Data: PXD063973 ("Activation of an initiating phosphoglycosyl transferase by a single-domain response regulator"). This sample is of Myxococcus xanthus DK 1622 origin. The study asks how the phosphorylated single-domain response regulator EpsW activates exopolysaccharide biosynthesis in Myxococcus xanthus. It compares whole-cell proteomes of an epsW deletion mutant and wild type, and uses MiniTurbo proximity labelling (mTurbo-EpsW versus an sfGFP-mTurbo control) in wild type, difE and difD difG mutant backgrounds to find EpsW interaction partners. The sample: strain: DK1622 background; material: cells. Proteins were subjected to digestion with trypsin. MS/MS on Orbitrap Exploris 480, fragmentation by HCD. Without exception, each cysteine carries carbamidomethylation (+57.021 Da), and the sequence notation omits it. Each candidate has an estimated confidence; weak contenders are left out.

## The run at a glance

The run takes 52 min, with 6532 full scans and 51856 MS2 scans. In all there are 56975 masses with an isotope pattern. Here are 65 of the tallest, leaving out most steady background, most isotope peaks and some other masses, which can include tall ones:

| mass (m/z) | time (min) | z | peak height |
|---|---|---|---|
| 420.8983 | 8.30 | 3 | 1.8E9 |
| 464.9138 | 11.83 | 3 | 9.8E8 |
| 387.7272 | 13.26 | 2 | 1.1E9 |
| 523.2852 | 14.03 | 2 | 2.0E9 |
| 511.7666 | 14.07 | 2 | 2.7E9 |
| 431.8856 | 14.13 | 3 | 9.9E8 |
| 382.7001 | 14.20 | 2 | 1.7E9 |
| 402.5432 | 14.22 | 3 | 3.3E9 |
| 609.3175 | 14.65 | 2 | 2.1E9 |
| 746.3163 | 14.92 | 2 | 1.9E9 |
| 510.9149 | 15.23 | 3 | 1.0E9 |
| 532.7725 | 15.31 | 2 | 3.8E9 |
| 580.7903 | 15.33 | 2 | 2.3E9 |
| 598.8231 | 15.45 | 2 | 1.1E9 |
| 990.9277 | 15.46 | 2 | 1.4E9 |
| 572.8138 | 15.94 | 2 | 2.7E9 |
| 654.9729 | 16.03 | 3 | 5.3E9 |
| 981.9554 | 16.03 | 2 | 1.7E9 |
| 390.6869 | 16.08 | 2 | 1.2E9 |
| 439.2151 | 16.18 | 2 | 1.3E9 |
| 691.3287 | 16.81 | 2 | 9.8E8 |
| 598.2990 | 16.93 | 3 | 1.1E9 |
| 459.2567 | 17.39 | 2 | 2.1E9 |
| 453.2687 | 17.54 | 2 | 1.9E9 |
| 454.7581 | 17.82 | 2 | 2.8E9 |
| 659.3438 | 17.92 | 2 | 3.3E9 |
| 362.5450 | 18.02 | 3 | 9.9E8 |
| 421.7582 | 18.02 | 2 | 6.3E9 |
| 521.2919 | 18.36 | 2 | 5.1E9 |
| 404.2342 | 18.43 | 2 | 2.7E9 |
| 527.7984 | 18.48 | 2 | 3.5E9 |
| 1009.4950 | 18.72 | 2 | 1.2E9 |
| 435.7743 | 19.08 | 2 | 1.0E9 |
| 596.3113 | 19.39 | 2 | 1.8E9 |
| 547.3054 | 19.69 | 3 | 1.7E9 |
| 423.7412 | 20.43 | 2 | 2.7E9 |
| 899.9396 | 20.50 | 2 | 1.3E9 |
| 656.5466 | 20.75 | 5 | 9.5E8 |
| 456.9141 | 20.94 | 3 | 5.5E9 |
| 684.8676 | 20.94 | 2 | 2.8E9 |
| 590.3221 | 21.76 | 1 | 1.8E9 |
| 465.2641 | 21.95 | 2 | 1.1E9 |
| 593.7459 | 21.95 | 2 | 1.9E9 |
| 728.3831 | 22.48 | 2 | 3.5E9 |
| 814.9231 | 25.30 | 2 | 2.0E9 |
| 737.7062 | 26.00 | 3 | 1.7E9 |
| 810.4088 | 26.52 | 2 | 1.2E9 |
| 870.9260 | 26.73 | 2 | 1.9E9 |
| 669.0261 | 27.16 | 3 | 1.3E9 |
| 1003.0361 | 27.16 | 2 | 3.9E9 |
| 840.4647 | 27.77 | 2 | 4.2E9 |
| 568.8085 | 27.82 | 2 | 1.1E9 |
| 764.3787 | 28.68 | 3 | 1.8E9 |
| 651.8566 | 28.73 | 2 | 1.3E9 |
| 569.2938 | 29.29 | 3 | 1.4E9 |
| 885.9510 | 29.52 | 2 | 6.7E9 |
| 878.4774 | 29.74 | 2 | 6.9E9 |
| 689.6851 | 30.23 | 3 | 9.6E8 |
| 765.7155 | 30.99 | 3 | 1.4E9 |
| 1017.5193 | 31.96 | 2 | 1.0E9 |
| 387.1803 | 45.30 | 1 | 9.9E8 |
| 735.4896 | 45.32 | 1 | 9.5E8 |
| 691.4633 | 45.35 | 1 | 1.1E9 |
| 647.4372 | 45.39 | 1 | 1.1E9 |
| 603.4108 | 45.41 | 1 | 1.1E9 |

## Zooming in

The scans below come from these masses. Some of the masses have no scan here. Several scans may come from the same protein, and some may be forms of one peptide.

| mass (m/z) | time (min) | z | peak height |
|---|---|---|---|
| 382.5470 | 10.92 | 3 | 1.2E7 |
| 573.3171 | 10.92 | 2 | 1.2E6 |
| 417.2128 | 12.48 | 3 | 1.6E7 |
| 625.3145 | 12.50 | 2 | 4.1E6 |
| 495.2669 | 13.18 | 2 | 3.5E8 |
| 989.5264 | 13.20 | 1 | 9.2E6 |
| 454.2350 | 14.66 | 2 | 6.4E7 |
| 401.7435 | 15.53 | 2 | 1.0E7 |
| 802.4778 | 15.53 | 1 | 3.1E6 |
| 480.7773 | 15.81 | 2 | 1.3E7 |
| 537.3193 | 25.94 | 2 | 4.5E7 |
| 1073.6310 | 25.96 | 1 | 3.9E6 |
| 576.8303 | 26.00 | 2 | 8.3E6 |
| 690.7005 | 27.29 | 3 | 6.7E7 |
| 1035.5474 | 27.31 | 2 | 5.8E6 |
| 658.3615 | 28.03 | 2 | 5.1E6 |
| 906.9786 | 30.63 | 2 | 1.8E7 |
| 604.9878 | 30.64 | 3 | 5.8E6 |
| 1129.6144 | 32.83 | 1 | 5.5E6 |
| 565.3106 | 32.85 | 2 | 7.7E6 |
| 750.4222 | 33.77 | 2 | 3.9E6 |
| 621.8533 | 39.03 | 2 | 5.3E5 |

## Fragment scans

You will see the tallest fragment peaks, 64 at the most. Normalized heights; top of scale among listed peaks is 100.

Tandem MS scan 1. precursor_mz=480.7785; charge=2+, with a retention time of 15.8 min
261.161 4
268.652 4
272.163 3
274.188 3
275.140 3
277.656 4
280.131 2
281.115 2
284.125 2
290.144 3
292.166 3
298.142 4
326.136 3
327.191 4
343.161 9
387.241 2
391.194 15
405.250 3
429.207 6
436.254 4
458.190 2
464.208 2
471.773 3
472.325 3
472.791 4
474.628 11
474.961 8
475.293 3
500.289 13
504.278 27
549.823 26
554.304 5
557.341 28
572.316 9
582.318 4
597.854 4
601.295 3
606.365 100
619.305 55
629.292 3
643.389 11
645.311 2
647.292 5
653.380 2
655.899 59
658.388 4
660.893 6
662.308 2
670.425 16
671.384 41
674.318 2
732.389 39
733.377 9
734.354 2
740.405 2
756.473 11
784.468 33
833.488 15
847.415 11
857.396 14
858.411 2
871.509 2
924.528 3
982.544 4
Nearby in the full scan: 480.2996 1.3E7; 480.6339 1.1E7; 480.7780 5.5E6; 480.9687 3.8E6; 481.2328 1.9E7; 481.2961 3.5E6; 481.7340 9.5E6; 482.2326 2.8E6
Peak assignments: 572.316 [b5+], 671.384 [b6+ +V], 784.468 [b7+ +L], 436.254 [b8++ +S], 272.163 [y3-H2O+], 554.304 [b5-H2O+], 277.656 [b5-H2O++], 327.191 [b6-H2O++], 643.389 [a6+], 756.473 [a7+], 471.773 [prec-H2O++]
Suggested sequence: RVQTSVLSA (0.95)
Protein: Conserved domain protein (MXAN_3291, Q1D783)

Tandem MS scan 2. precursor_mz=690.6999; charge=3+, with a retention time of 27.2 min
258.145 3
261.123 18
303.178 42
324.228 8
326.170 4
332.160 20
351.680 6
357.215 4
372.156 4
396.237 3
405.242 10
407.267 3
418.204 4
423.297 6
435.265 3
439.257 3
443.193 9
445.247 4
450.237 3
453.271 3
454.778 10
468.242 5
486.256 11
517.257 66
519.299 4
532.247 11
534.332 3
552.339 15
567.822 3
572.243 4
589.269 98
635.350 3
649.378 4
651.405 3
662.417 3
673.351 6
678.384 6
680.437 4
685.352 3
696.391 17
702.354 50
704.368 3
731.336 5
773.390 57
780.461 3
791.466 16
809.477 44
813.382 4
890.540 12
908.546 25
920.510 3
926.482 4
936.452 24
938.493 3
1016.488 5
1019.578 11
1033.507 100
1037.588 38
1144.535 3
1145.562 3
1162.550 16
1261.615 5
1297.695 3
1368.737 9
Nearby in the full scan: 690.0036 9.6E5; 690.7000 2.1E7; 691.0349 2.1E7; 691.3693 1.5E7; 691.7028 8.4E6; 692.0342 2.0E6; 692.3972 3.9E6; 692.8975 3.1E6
Peak assignments: 303.178 [y2+ +QR], 418.204 [y3+ +D], 532.247 [y4+ +N], 589.269 [y5+ +G], 702.354 [y6+ +L], 351.680 [y6++], 773.390 [y7+ +A], 936.452 [y8+ +Y], 1033.507 [y9+ +P], 517.257 [y9++], 1162.550 [y10+ +E], 1261.615 [y11+ +V], 258.145 [b2+ +EK], 357.215 [b3+ +V], 486.256 [b4+ +E], 696.391 [b6+ +PL], 809.477 [b7+ +L], 405.242 [b7++], 908.546 [b8+ +V], 454.778 [b8++], 1037.588 [b9+ +E], 519.299 [b9++], 567.822 [b10++ +P], 1297.695 [b11+ +Y], 1368.737 [b12+ +A], 572.243 [y5-NH3+], 1016.488 [y9-NH3+], 1144.535 [y10-H2O+], 468.242 [b4-H2O+], 678.384 [b6-H2O+], 791.466 [b7-H2O+], 396.237 [b7-H2O++], 890.540 [b8-H2O+], 1019.578 [b9-H2O+], 261.123 [internal-PY], 324.228 [internal-PLL], 326.170 [internal-VEP], 332.160 [internal-PYA], 423.297 [internal-PLLV], 439.257 [internal-VEPL], 445.247 [internal-PYAL], 453.271 [internal-EPLL], 552.339 [internal-PLLVE]
Suggested sequence: EKVEPLLVEPYALGNDQR (0.99)
Protein: Conserved domain protein (MXAN_3291, Q1D783)

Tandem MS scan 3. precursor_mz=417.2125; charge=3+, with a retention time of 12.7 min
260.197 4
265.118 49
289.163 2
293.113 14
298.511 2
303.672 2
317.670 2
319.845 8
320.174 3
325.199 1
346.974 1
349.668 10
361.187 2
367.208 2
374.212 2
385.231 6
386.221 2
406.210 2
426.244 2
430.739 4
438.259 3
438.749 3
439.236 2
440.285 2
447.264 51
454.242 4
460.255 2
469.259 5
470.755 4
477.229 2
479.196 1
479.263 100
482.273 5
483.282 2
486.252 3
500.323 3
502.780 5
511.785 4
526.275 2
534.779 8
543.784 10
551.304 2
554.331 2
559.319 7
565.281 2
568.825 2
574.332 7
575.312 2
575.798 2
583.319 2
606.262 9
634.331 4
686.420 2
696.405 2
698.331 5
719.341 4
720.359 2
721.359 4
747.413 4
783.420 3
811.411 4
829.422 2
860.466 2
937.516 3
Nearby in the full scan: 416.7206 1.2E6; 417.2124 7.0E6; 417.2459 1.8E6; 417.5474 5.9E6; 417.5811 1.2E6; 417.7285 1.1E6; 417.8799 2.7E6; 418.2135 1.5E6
Peak assignments: 260.197 [y2+ +LK], 860.466 [y7+], 430.739 [y7++], 479.263 [y8++ +P], 319.845 [y8+++], 543.784 [y9++ +E], 293.113 [b2+ +YE], 440.285 [y4-CH4SO+], 447.264 [y8-CH4SO++], 511.785 [y9-CH4SO++], 534.779 [y9-H2O++], 265.118 [a2+], 325.199 [internal-PAR], 454.242 [internal-EPAR], 698.331 [internal-PAREPM[+15.9949]]
Suggested sequence: YEPAREPM[+15.9949]LK (0.90)
Protein: Conserved domain protein (MXAN_3291, Q1D783)

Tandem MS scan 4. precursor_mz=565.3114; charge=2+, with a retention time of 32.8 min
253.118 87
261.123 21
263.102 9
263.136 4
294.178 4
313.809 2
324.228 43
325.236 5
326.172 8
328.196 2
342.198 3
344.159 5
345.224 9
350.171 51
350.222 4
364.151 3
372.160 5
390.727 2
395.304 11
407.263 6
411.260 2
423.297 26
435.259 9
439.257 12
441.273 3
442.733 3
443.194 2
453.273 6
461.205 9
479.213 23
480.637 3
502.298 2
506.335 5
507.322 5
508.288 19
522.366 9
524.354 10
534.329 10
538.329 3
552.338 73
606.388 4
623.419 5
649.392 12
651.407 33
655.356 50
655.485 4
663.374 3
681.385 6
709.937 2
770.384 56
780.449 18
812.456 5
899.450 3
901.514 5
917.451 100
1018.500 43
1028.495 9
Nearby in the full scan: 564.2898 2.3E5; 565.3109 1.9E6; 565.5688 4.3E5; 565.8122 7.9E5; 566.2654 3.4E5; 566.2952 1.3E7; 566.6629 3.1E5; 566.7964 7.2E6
Peak assignments: 253.118 [y2+ +YA], 350.171 [y3+ +P], 479.213 [y4+ +E], 326.172 [b3+ +VEP], 439.257 [b4+ +L], 552.338 [b5+ +L], 651.407 [b6+ +V], 780.449 [b7+ +E], 461.205 [y4-H2O+], 534.329 [b5-H2O+], 411.260 [a4+], 324.228 [internal-PLL], 423.297 [internal-PLLV], 453.273 [internal-EPLL], 649.392 [internal-PLLVEP]
Suggested sequence: VEPLLVEPYA (0.99)
Protein: Conserved domain protein (MXAN_3291, Q1D783)

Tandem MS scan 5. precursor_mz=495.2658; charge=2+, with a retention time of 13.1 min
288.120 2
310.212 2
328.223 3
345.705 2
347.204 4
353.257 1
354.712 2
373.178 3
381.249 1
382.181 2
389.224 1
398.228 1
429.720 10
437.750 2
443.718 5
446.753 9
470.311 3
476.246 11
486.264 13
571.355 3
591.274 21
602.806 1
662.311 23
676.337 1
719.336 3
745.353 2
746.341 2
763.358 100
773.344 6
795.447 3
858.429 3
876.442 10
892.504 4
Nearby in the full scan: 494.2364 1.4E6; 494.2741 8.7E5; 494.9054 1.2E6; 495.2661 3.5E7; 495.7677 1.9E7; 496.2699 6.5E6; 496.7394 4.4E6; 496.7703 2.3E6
Peak assignments: 347.204 [y3+ +TAR], 476.246 [y4+ +E], 591.274 [y5+ +D], 662.311 [y6+ +A], 763.358 [y7+ +T], 382.181 [y7++], 876.442 [y8+ +L], 328.223 [b3+ +LLT], 745.353 [y7-H2O+], 373.178 [y7-H2O++], 858.429 [y8-H2O+], 429.720 [y8-H2O++], 310.212 [b3-H2O+], 381.249 [b4-H2O+], 486.264 [prec-H2O++], 288.120 [internal-TAD]
Suggested sequence: LLTADETAR (0.99)
Protein: Conserved domain protein (MXAN_3291, Q1D783)

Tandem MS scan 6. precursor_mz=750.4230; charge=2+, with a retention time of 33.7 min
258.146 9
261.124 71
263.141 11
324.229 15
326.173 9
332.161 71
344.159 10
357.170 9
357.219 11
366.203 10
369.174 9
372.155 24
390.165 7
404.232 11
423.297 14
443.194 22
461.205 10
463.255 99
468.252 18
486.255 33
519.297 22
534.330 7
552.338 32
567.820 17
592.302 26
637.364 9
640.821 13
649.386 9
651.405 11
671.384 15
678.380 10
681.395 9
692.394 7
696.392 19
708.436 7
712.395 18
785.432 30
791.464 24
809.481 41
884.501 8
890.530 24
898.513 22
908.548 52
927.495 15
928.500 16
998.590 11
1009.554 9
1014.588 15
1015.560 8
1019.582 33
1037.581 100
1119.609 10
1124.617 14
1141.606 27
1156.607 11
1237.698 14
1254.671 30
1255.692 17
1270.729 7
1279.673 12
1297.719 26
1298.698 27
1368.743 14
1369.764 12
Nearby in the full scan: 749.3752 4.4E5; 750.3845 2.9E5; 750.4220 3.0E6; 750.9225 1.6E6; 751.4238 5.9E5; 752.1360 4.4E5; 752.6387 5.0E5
Against scan 2, the neutral mass is about 570.25 Da lighter. Recurring here: scan 2's b6+, b7+, b8+, b9+, b9++, b10++, b11+ and b12+. Moved by the same mass: that scan's y8+ to 366.203 (y3+ here), y9+ to 463.255 (y4+ here), y10+ to 592.302 (y5+ here).
Peak assignments: 366.203 [y3+ +YAL], 463.255 [y4+ +P], 592.302 [y5+ +E], 1014.588 [y9+], 258.146 [b2+ +EK], 357.219 [b3+ +V], 486.255 [b4+ +E], 696.392 [b6+ +PL], 809.481 [b7+ +L], 908.548 [b8+ +V], 1037.581 [b9+ +E], 519.297 [b9++], 567.820 [b10++ +P], 1297.719 [b11+ +Y], 1368.743 [b12+ +A], 468.252 [b4-H2O+], 678.380 [b6-H2O+], 791.464 [b7-H2O+], 890.530 [b8-H2O+], 1019.582 [b9-H2O+], 261.124 [internal-PY], 324.229 [internal-PLL], 326.173 [internal-VEP], 332.161 [internal-PYA], 372.155 [internal-EPY-H2O], 390.165 [internal-EPY], 423.297 [internal-PLLV], 461.205 [internal-EPYA], 552.338 [internal-PLLVE]
Suggested sequence: EKVEPLLVEPYAL (0.99)
Protein: Conserved domain protein (MXAN_3291, Q1D783)

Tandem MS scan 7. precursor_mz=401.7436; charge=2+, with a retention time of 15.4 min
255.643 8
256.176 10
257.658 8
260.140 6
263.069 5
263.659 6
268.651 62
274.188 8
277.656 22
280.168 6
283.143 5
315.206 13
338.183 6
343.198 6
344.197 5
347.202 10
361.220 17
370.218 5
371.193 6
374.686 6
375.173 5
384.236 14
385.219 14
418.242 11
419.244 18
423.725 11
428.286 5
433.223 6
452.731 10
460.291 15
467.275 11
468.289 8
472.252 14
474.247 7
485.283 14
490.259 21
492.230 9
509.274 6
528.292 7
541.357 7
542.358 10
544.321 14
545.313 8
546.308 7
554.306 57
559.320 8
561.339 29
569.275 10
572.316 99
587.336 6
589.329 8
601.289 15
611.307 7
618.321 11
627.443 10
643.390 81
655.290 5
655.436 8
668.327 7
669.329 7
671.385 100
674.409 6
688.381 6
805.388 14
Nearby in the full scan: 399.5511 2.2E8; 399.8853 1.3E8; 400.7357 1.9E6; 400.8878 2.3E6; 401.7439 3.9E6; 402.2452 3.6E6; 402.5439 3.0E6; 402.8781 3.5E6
Peak assignments: 256.176 [b2+ +RV], 384.236 [b3+ +Q], 485.283 [b4+ +T], 572.316 [b5+ +S], 671.385 [b6+ +V], 467.275 [b4-H2O+], 554.306 [b5-H2O+], 277.656 [b5-H2O++], 544.321 [a5+], 643.390 [a6+]
Suggested sequence: RVQTSVL (0.95)
Protein: Conserved domain protein (MXAN_3291, Q1D783)

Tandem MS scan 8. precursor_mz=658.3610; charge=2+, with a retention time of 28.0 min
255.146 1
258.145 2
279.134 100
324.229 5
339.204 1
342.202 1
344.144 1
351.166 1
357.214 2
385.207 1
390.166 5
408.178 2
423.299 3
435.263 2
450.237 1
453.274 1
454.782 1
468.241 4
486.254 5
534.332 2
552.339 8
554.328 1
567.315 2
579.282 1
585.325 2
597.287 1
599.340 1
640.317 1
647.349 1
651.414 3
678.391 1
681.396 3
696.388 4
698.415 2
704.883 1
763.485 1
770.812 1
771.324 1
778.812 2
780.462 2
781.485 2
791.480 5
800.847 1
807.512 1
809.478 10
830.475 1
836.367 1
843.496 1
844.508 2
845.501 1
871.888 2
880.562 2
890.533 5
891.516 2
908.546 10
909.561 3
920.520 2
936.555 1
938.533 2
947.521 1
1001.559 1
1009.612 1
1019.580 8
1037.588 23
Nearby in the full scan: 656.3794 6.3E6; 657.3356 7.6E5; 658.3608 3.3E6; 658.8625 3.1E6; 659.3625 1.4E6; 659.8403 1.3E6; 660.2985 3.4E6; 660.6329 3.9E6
Compared with scan 6, this peptide measures about 184.12 Da lighter. The peaks in common include that scan's b2+, b3+, b4+, b6+, b7+, b8+ and b9+. Shifted by that mass: that scan's y4+ to 279.134 (y2+ here), y5+ to 408.178 (y3+ here), y9+ to 830.475 (y7+ here).
Peak assignments: 279.134 [y2+ +PY], 408.178 [y3+ +E], 830.475 [y7+], 258.145 [b2+ +EK], 357.214 [b3+ +V], 486.254 [b4+ +E], 696.388 [b6+ +PL], 809.478 [b7+ +L], 908.546 [b8+ +V], 454.782 [b8++], 1037.588 [b9+ +E], 390.166 [y3-H2O+], 585.325 [y10-NH3++], 339.204 [b3-H2O+], 468.241 [b4-H2O+], 890.533 [b8-H2O+], 891.516 [b8-NH3+], 1019.580 [b9-H2O+], 781.485 [a7+], 324.229 [internal-PLL], 342.202 [internal-LVE], 423.299 [internal-PLLV], 453.274 [internal-EPLL], 552.339 [internal-PLLVE]
Suggested sequence: EKVEPLLVEPY (0.99)
Protein: Conserved domain protein (MXAN_3291, Q1D783)

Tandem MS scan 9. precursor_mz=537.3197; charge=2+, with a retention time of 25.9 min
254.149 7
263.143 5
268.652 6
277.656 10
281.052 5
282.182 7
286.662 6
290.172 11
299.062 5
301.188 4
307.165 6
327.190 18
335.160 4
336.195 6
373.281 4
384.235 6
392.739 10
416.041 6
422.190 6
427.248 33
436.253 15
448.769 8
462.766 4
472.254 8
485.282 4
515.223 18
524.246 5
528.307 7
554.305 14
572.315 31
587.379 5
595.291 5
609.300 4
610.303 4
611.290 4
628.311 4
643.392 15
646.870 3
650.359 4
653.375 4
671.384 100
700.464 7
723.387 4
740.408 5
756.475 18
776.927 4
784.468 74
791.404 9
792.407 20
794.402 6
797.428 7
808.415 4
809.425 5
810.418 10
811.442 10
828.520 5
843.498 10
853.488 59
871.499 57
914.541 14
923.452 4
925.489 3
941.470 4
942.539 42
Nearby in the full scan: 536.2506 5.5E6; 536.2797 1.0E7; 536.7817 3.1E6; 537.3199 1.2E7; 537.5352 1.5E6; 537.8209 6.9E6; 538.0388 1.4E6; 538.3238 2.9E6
Against scan 1, this peptide measures about 113.08 Da heavier. Recurring here: that scan's b5+, b6+, b7+ and b8++.
Peak assignments: 290.172 [y3+ +SAL], 384.235 [b3+ +RVQ], 485.282 [b4+ +T], 572.315 [b5+ +S], 286.662 [b5++], 671.384 [b6+ +V], 336.195 [b6++], 784.468 [b7+ +L], 392.739 [b7++], 871.499 [b8+ +S], 436.253 [b8++], 942.539 [b9+ +A], 554.305 [b5-H2O+], 277.656 [b5-H2O++], 653.375 [b6-H2O+], 327.190 [b6-H2O++], 853.488 [b8-H2O+], 427.248 [b8-H2O++], 462.766 [b9-H2O++], 643.392 [a6+], 756.475 [a7+], 914.541 [a9+]
Suggested sequence: RVQTSVLSAL (0.99)
Protein: Conserved domain protein (MXAN_3291, Q1D783)

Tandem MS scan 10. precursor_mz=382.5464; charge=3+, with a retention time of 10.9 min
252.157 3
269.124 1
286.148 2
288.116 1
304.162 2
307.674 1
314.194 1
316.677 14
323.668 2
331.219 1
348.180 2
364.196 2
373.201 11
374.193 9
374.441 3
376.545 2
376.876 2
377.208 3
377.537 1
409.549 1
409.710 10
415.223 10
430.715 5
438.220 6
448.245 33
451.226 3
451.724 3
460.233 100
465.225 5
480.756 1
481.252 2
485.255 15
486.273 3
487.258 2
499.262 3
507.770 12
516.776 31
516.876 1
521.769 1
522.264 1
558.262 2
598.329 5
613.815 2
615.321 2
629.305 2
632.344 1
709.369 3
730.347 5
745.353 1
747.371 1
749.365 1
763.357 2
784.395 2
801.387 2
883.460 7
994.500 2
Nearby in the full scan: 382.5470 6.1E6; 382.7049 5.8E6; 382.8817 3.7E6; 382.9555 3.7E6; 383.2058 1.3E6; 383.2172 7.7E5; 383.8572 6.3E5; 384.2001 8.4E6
Against scan 5, the neutral mass is about 156.10 Da heavier. Moved by the same mass, divided by the ion's charge: that scan's y4+ to 632.344 (y5+ here), y5+ to 747.371 (y6+ here), y7++ to 460.233 (y8++ here).
Peak assignments: 331.219 [y2+ +RR], 252.157 [y4++ +TA], 632.344 [y5+ +E], 316.677 [y5++], 747.371 [y6+ +D], 374.193 [y6++], 409.710 [y7++ +A], 460.233 [y8++ +T], 516.776 [y9++ +L], 314.194 [y2-NH3+], 486.273 [y4-NH3+], 615.321 [y5-NH3+], 307.674 [y5-H2O++], 730.347 [y6-NH3+], 801.387 [y7-NH3+], 451.226 [y8-H2O++], 451.724 [y8-NH3++], 507.770 [y9-H2O++], 376.545 [prec-H2O+++], 376.876 [prec-NH3+++]
Suggested sequence: LLTADETARR (0.99)
Protein: Conserved domain protein (MXAN_3291, Q1D783)

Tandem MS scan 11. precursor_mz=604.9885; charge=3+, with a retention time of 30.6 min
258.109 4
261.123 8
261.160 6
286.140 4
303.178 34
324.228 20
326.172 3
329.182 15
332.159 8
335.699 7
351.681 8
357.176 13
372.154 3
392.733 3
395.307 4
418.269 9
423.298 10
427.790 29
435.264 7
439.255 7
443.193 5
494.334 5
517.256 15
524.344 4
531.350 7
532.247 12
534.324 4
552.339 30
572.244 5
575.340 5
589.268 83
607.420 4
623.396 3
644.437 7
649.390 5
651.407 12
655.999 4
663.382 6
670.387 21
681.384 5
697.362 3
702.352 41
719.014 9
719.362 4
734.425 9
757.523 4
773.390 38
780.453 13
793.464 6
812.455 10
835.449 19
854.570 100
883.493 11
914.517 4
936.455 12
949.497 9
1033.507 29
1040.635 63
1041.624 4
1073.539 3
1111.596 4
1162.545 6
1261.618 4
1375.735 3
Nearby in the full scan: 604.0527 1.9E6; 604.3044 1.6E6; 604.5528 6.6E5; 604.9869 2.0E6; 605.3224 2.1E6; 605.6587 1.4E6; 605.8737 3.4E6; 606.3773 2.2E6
Compared with scan 2, the neutral mass is about 257.13 Da lighter. Recurring here: scan 2's y6+, y6++, y7+, y8+, y9+, y9++, y10+ and y11+. Moved by the same mass: scan 2's b6+ to 439.255 (b4+ here), b7+ to 552.339 (b5+ here), b8+ to 651.407 (b6+ here), b9+ to 780.453 (b7+ here), b12+ to 1111.596 (b10+ here).
Peak assignments: 303.178 [y2+ +QR], 532.247 [y4+ +ND], 589.268 [y5+ +G], 702.352 [y6+ +L], 351.681 [y6++], 773.390 [y7+ +A], 936.455 [y8+ +Y], 1033.507 [y9+ +P], 517.256 [y9++], 1162.545 [y10+ +E], 1261.618 [y11+ +V], 326.172 [b3+ +VEP], 439.255 [b4+ +L], 552.339 [b5+ +L], 651.407 [b6+ +V], 780.453 [b7+ +E], 1111.596 [b10+ +PYA], 572.244 [y5-NH3+], 534.324 [b5-H2O+], 524.344 [a5+], 261.123 [internal-PY], 324.228 [internal-PLL], 332.159 [internal-PYA], 423.298 [internal-PLLV], 649.390 [internal-PLLVEP]
Suggested sequence: VEPLLVEPYALGNDQR (0.99)
Protein: Conserved domain protein (MXAN_3291, Q1D783)

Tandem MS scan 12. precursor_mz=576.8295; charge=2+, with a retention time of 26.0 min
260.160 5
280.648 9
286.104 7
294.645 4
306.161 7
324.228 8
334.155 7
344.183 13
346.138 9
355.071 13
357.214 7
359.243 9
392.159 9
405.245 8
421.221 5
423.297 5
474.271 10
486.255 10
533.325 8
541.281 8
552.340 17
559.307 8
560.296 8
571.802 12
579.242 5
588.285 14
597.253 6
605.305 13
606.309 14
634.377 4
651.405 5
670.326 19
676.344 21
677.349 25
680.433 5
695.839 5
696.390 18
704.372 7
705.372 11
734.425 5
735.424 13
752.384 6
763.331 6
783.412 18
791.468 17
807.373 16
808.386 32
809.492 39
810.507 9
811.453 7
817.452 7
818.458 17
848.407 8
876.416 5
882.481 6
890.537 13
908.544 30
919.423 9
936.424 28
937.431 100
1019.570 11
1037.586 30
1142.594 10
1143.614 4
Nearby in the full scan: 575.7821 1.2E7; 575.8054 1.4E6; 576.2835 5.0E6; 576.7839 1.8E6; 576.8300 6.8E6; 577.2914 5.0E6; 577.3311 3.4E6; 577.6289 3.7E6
Relative to scan 8, this peptide measures about 163.06 Da lighter. Recurring here: that scan's b3+, b4+, b6+, b7+, b8+ and b9+.
Peak assignments: 344.183 [y3+ +VEP], 357.214 [b3+ +EKV], 486.255 [b4+ +E], 696.390 [b6+ +PL], 809.492 [b7+ +L], 405.245 [b7++], 908.544 [b8+ +V], 1037.586 [b9+ +E], 552.340 [y5-H2O+], 791.468 [b7-H2O+], 890.537 [b8-H2O+], 1019.570 [b9-H2O+], 324.228 [internal-PLL], 423.297 [internal-PLLV]
Suggested sequence: EKVEPLLVEP (0.99)
Protein: Conserved domain protein (MXAN_3291, Q1D783)

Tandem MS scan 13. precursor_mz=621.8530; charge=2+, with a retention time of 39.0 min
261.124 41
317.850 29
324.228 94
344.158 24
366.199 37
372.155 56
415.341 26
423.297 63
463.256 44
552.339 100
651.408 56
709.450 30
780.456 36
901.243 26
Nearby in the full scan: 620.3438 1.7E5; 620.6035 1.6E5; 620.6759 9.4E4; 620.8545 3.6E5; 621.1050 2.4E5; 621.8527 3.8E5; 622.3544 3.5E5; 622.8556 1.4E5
Compared with scan 4, this peptide measures about 113.08 Da heavier. The peaks in common include that scan's b5+, b6+ and b7+. Shifted by that mass: that scan's y2+ to 366.199 (y3+ here), y3+ to 463.256 (y4+ here).
Peak assignments: 366.199 [y3+ +YAL], 463.256 [y4+ +P], 552.339 [b5+], 651.408 [b6+ +V], 780.456 [b7+ +E], 261.124 [internal-PY], 324.228 [internal-PLL], 423.297 [internal-PLLV]
Suggested sequence: VEPLLVEPYAL (0.85)
Protein: Conserved domain protein (MXAN_3291, Q1D783)

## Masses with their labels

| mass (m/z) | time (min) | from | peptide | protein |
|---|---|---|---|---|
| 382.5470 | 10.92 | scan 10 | LLTADETARR | Conserved domain protein (Q1D783) |
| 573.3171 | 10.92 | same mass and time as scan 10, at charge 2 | LLTADETARR | Conserved domain protein (Q1D783) |
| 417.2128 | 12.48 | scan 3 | YEPAREPM[+15.9949]LK | Conserved domain protein (Q1D783) |
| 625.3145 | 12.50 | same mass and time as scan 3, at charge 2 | YEPAREPM[+15.9949]LK | Conserved domain protein (Q1D783) |
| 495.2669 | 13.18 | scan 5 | LLTADETAR | Conserved domain protein (Q1D783) |
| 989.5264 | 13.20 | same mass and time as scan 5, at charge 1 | LLTADETAR | Conserved domain protein (Q1D783) |
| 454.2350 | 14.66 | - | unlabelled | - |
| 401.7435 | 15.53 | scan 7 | RVQTSVL | Conserved domain protein (Q1D783) |
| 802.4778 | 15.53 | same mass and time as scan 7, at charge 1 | RVQTSVL | Conserved domain protein (Q1D783) |
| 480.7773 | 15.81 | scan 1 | RVQTSVLSA | Conserved domain protein (Q1D783) |
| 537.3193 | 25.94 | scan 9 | RVQTSVLSAL | Conserved domain protein (Q1D783) |
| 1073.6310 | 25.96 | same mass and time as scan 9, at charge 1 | RVQTSVLSAL | Conserved domain protein (Q1D783) |
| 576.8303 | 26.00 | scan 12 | EKVEPLLVEP | Conserved domain protein (Q1D783) |
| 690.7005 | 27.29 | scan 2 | EKVEPLLVEPYALGNDQR | Conserved domain protein (Q1D783) |
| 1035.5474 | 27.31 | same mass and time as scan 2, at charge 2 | EKVEPLLVEPYALGNDQR | Conserved domain protein (Q1D783) |
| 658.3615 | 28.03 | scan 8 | EKVEPLLVEPY | Conserved domain protein (Q1D783) |
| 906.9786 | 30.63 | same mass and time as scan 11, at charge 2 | VEPLLVEPYALGNDQR | Conserved domain protein (Q1D783) |
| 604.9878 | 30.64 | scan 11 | VEPLLVEPYALGNDQR | Conserved domain protein (Q1D783) |
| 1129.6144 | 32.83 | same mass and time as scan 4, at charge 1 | VEPLLVEPYA | Conserved domain protein (Q1D783) |
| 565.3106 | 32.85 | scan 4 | VEPLLVEPYA | Conserved domain protein (Q1D783) |
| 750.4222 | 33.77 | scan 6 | EKVEPLLVEPYAL | Conserved domain protein (Q1D783) |
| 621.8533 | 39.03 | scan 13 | VEPLLVEPYAL | Conserved domain protein (Q1D783) |

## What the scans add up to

- Scans 1, 2, 3, 4, 5, 6, 7, 8, 9, 10, 11, 12 and 13: 13 peptides of Conserved domain protein (MXAN_3291, Q1D783). These scans cover residues 181-209 and 221-238 of its 243 residues.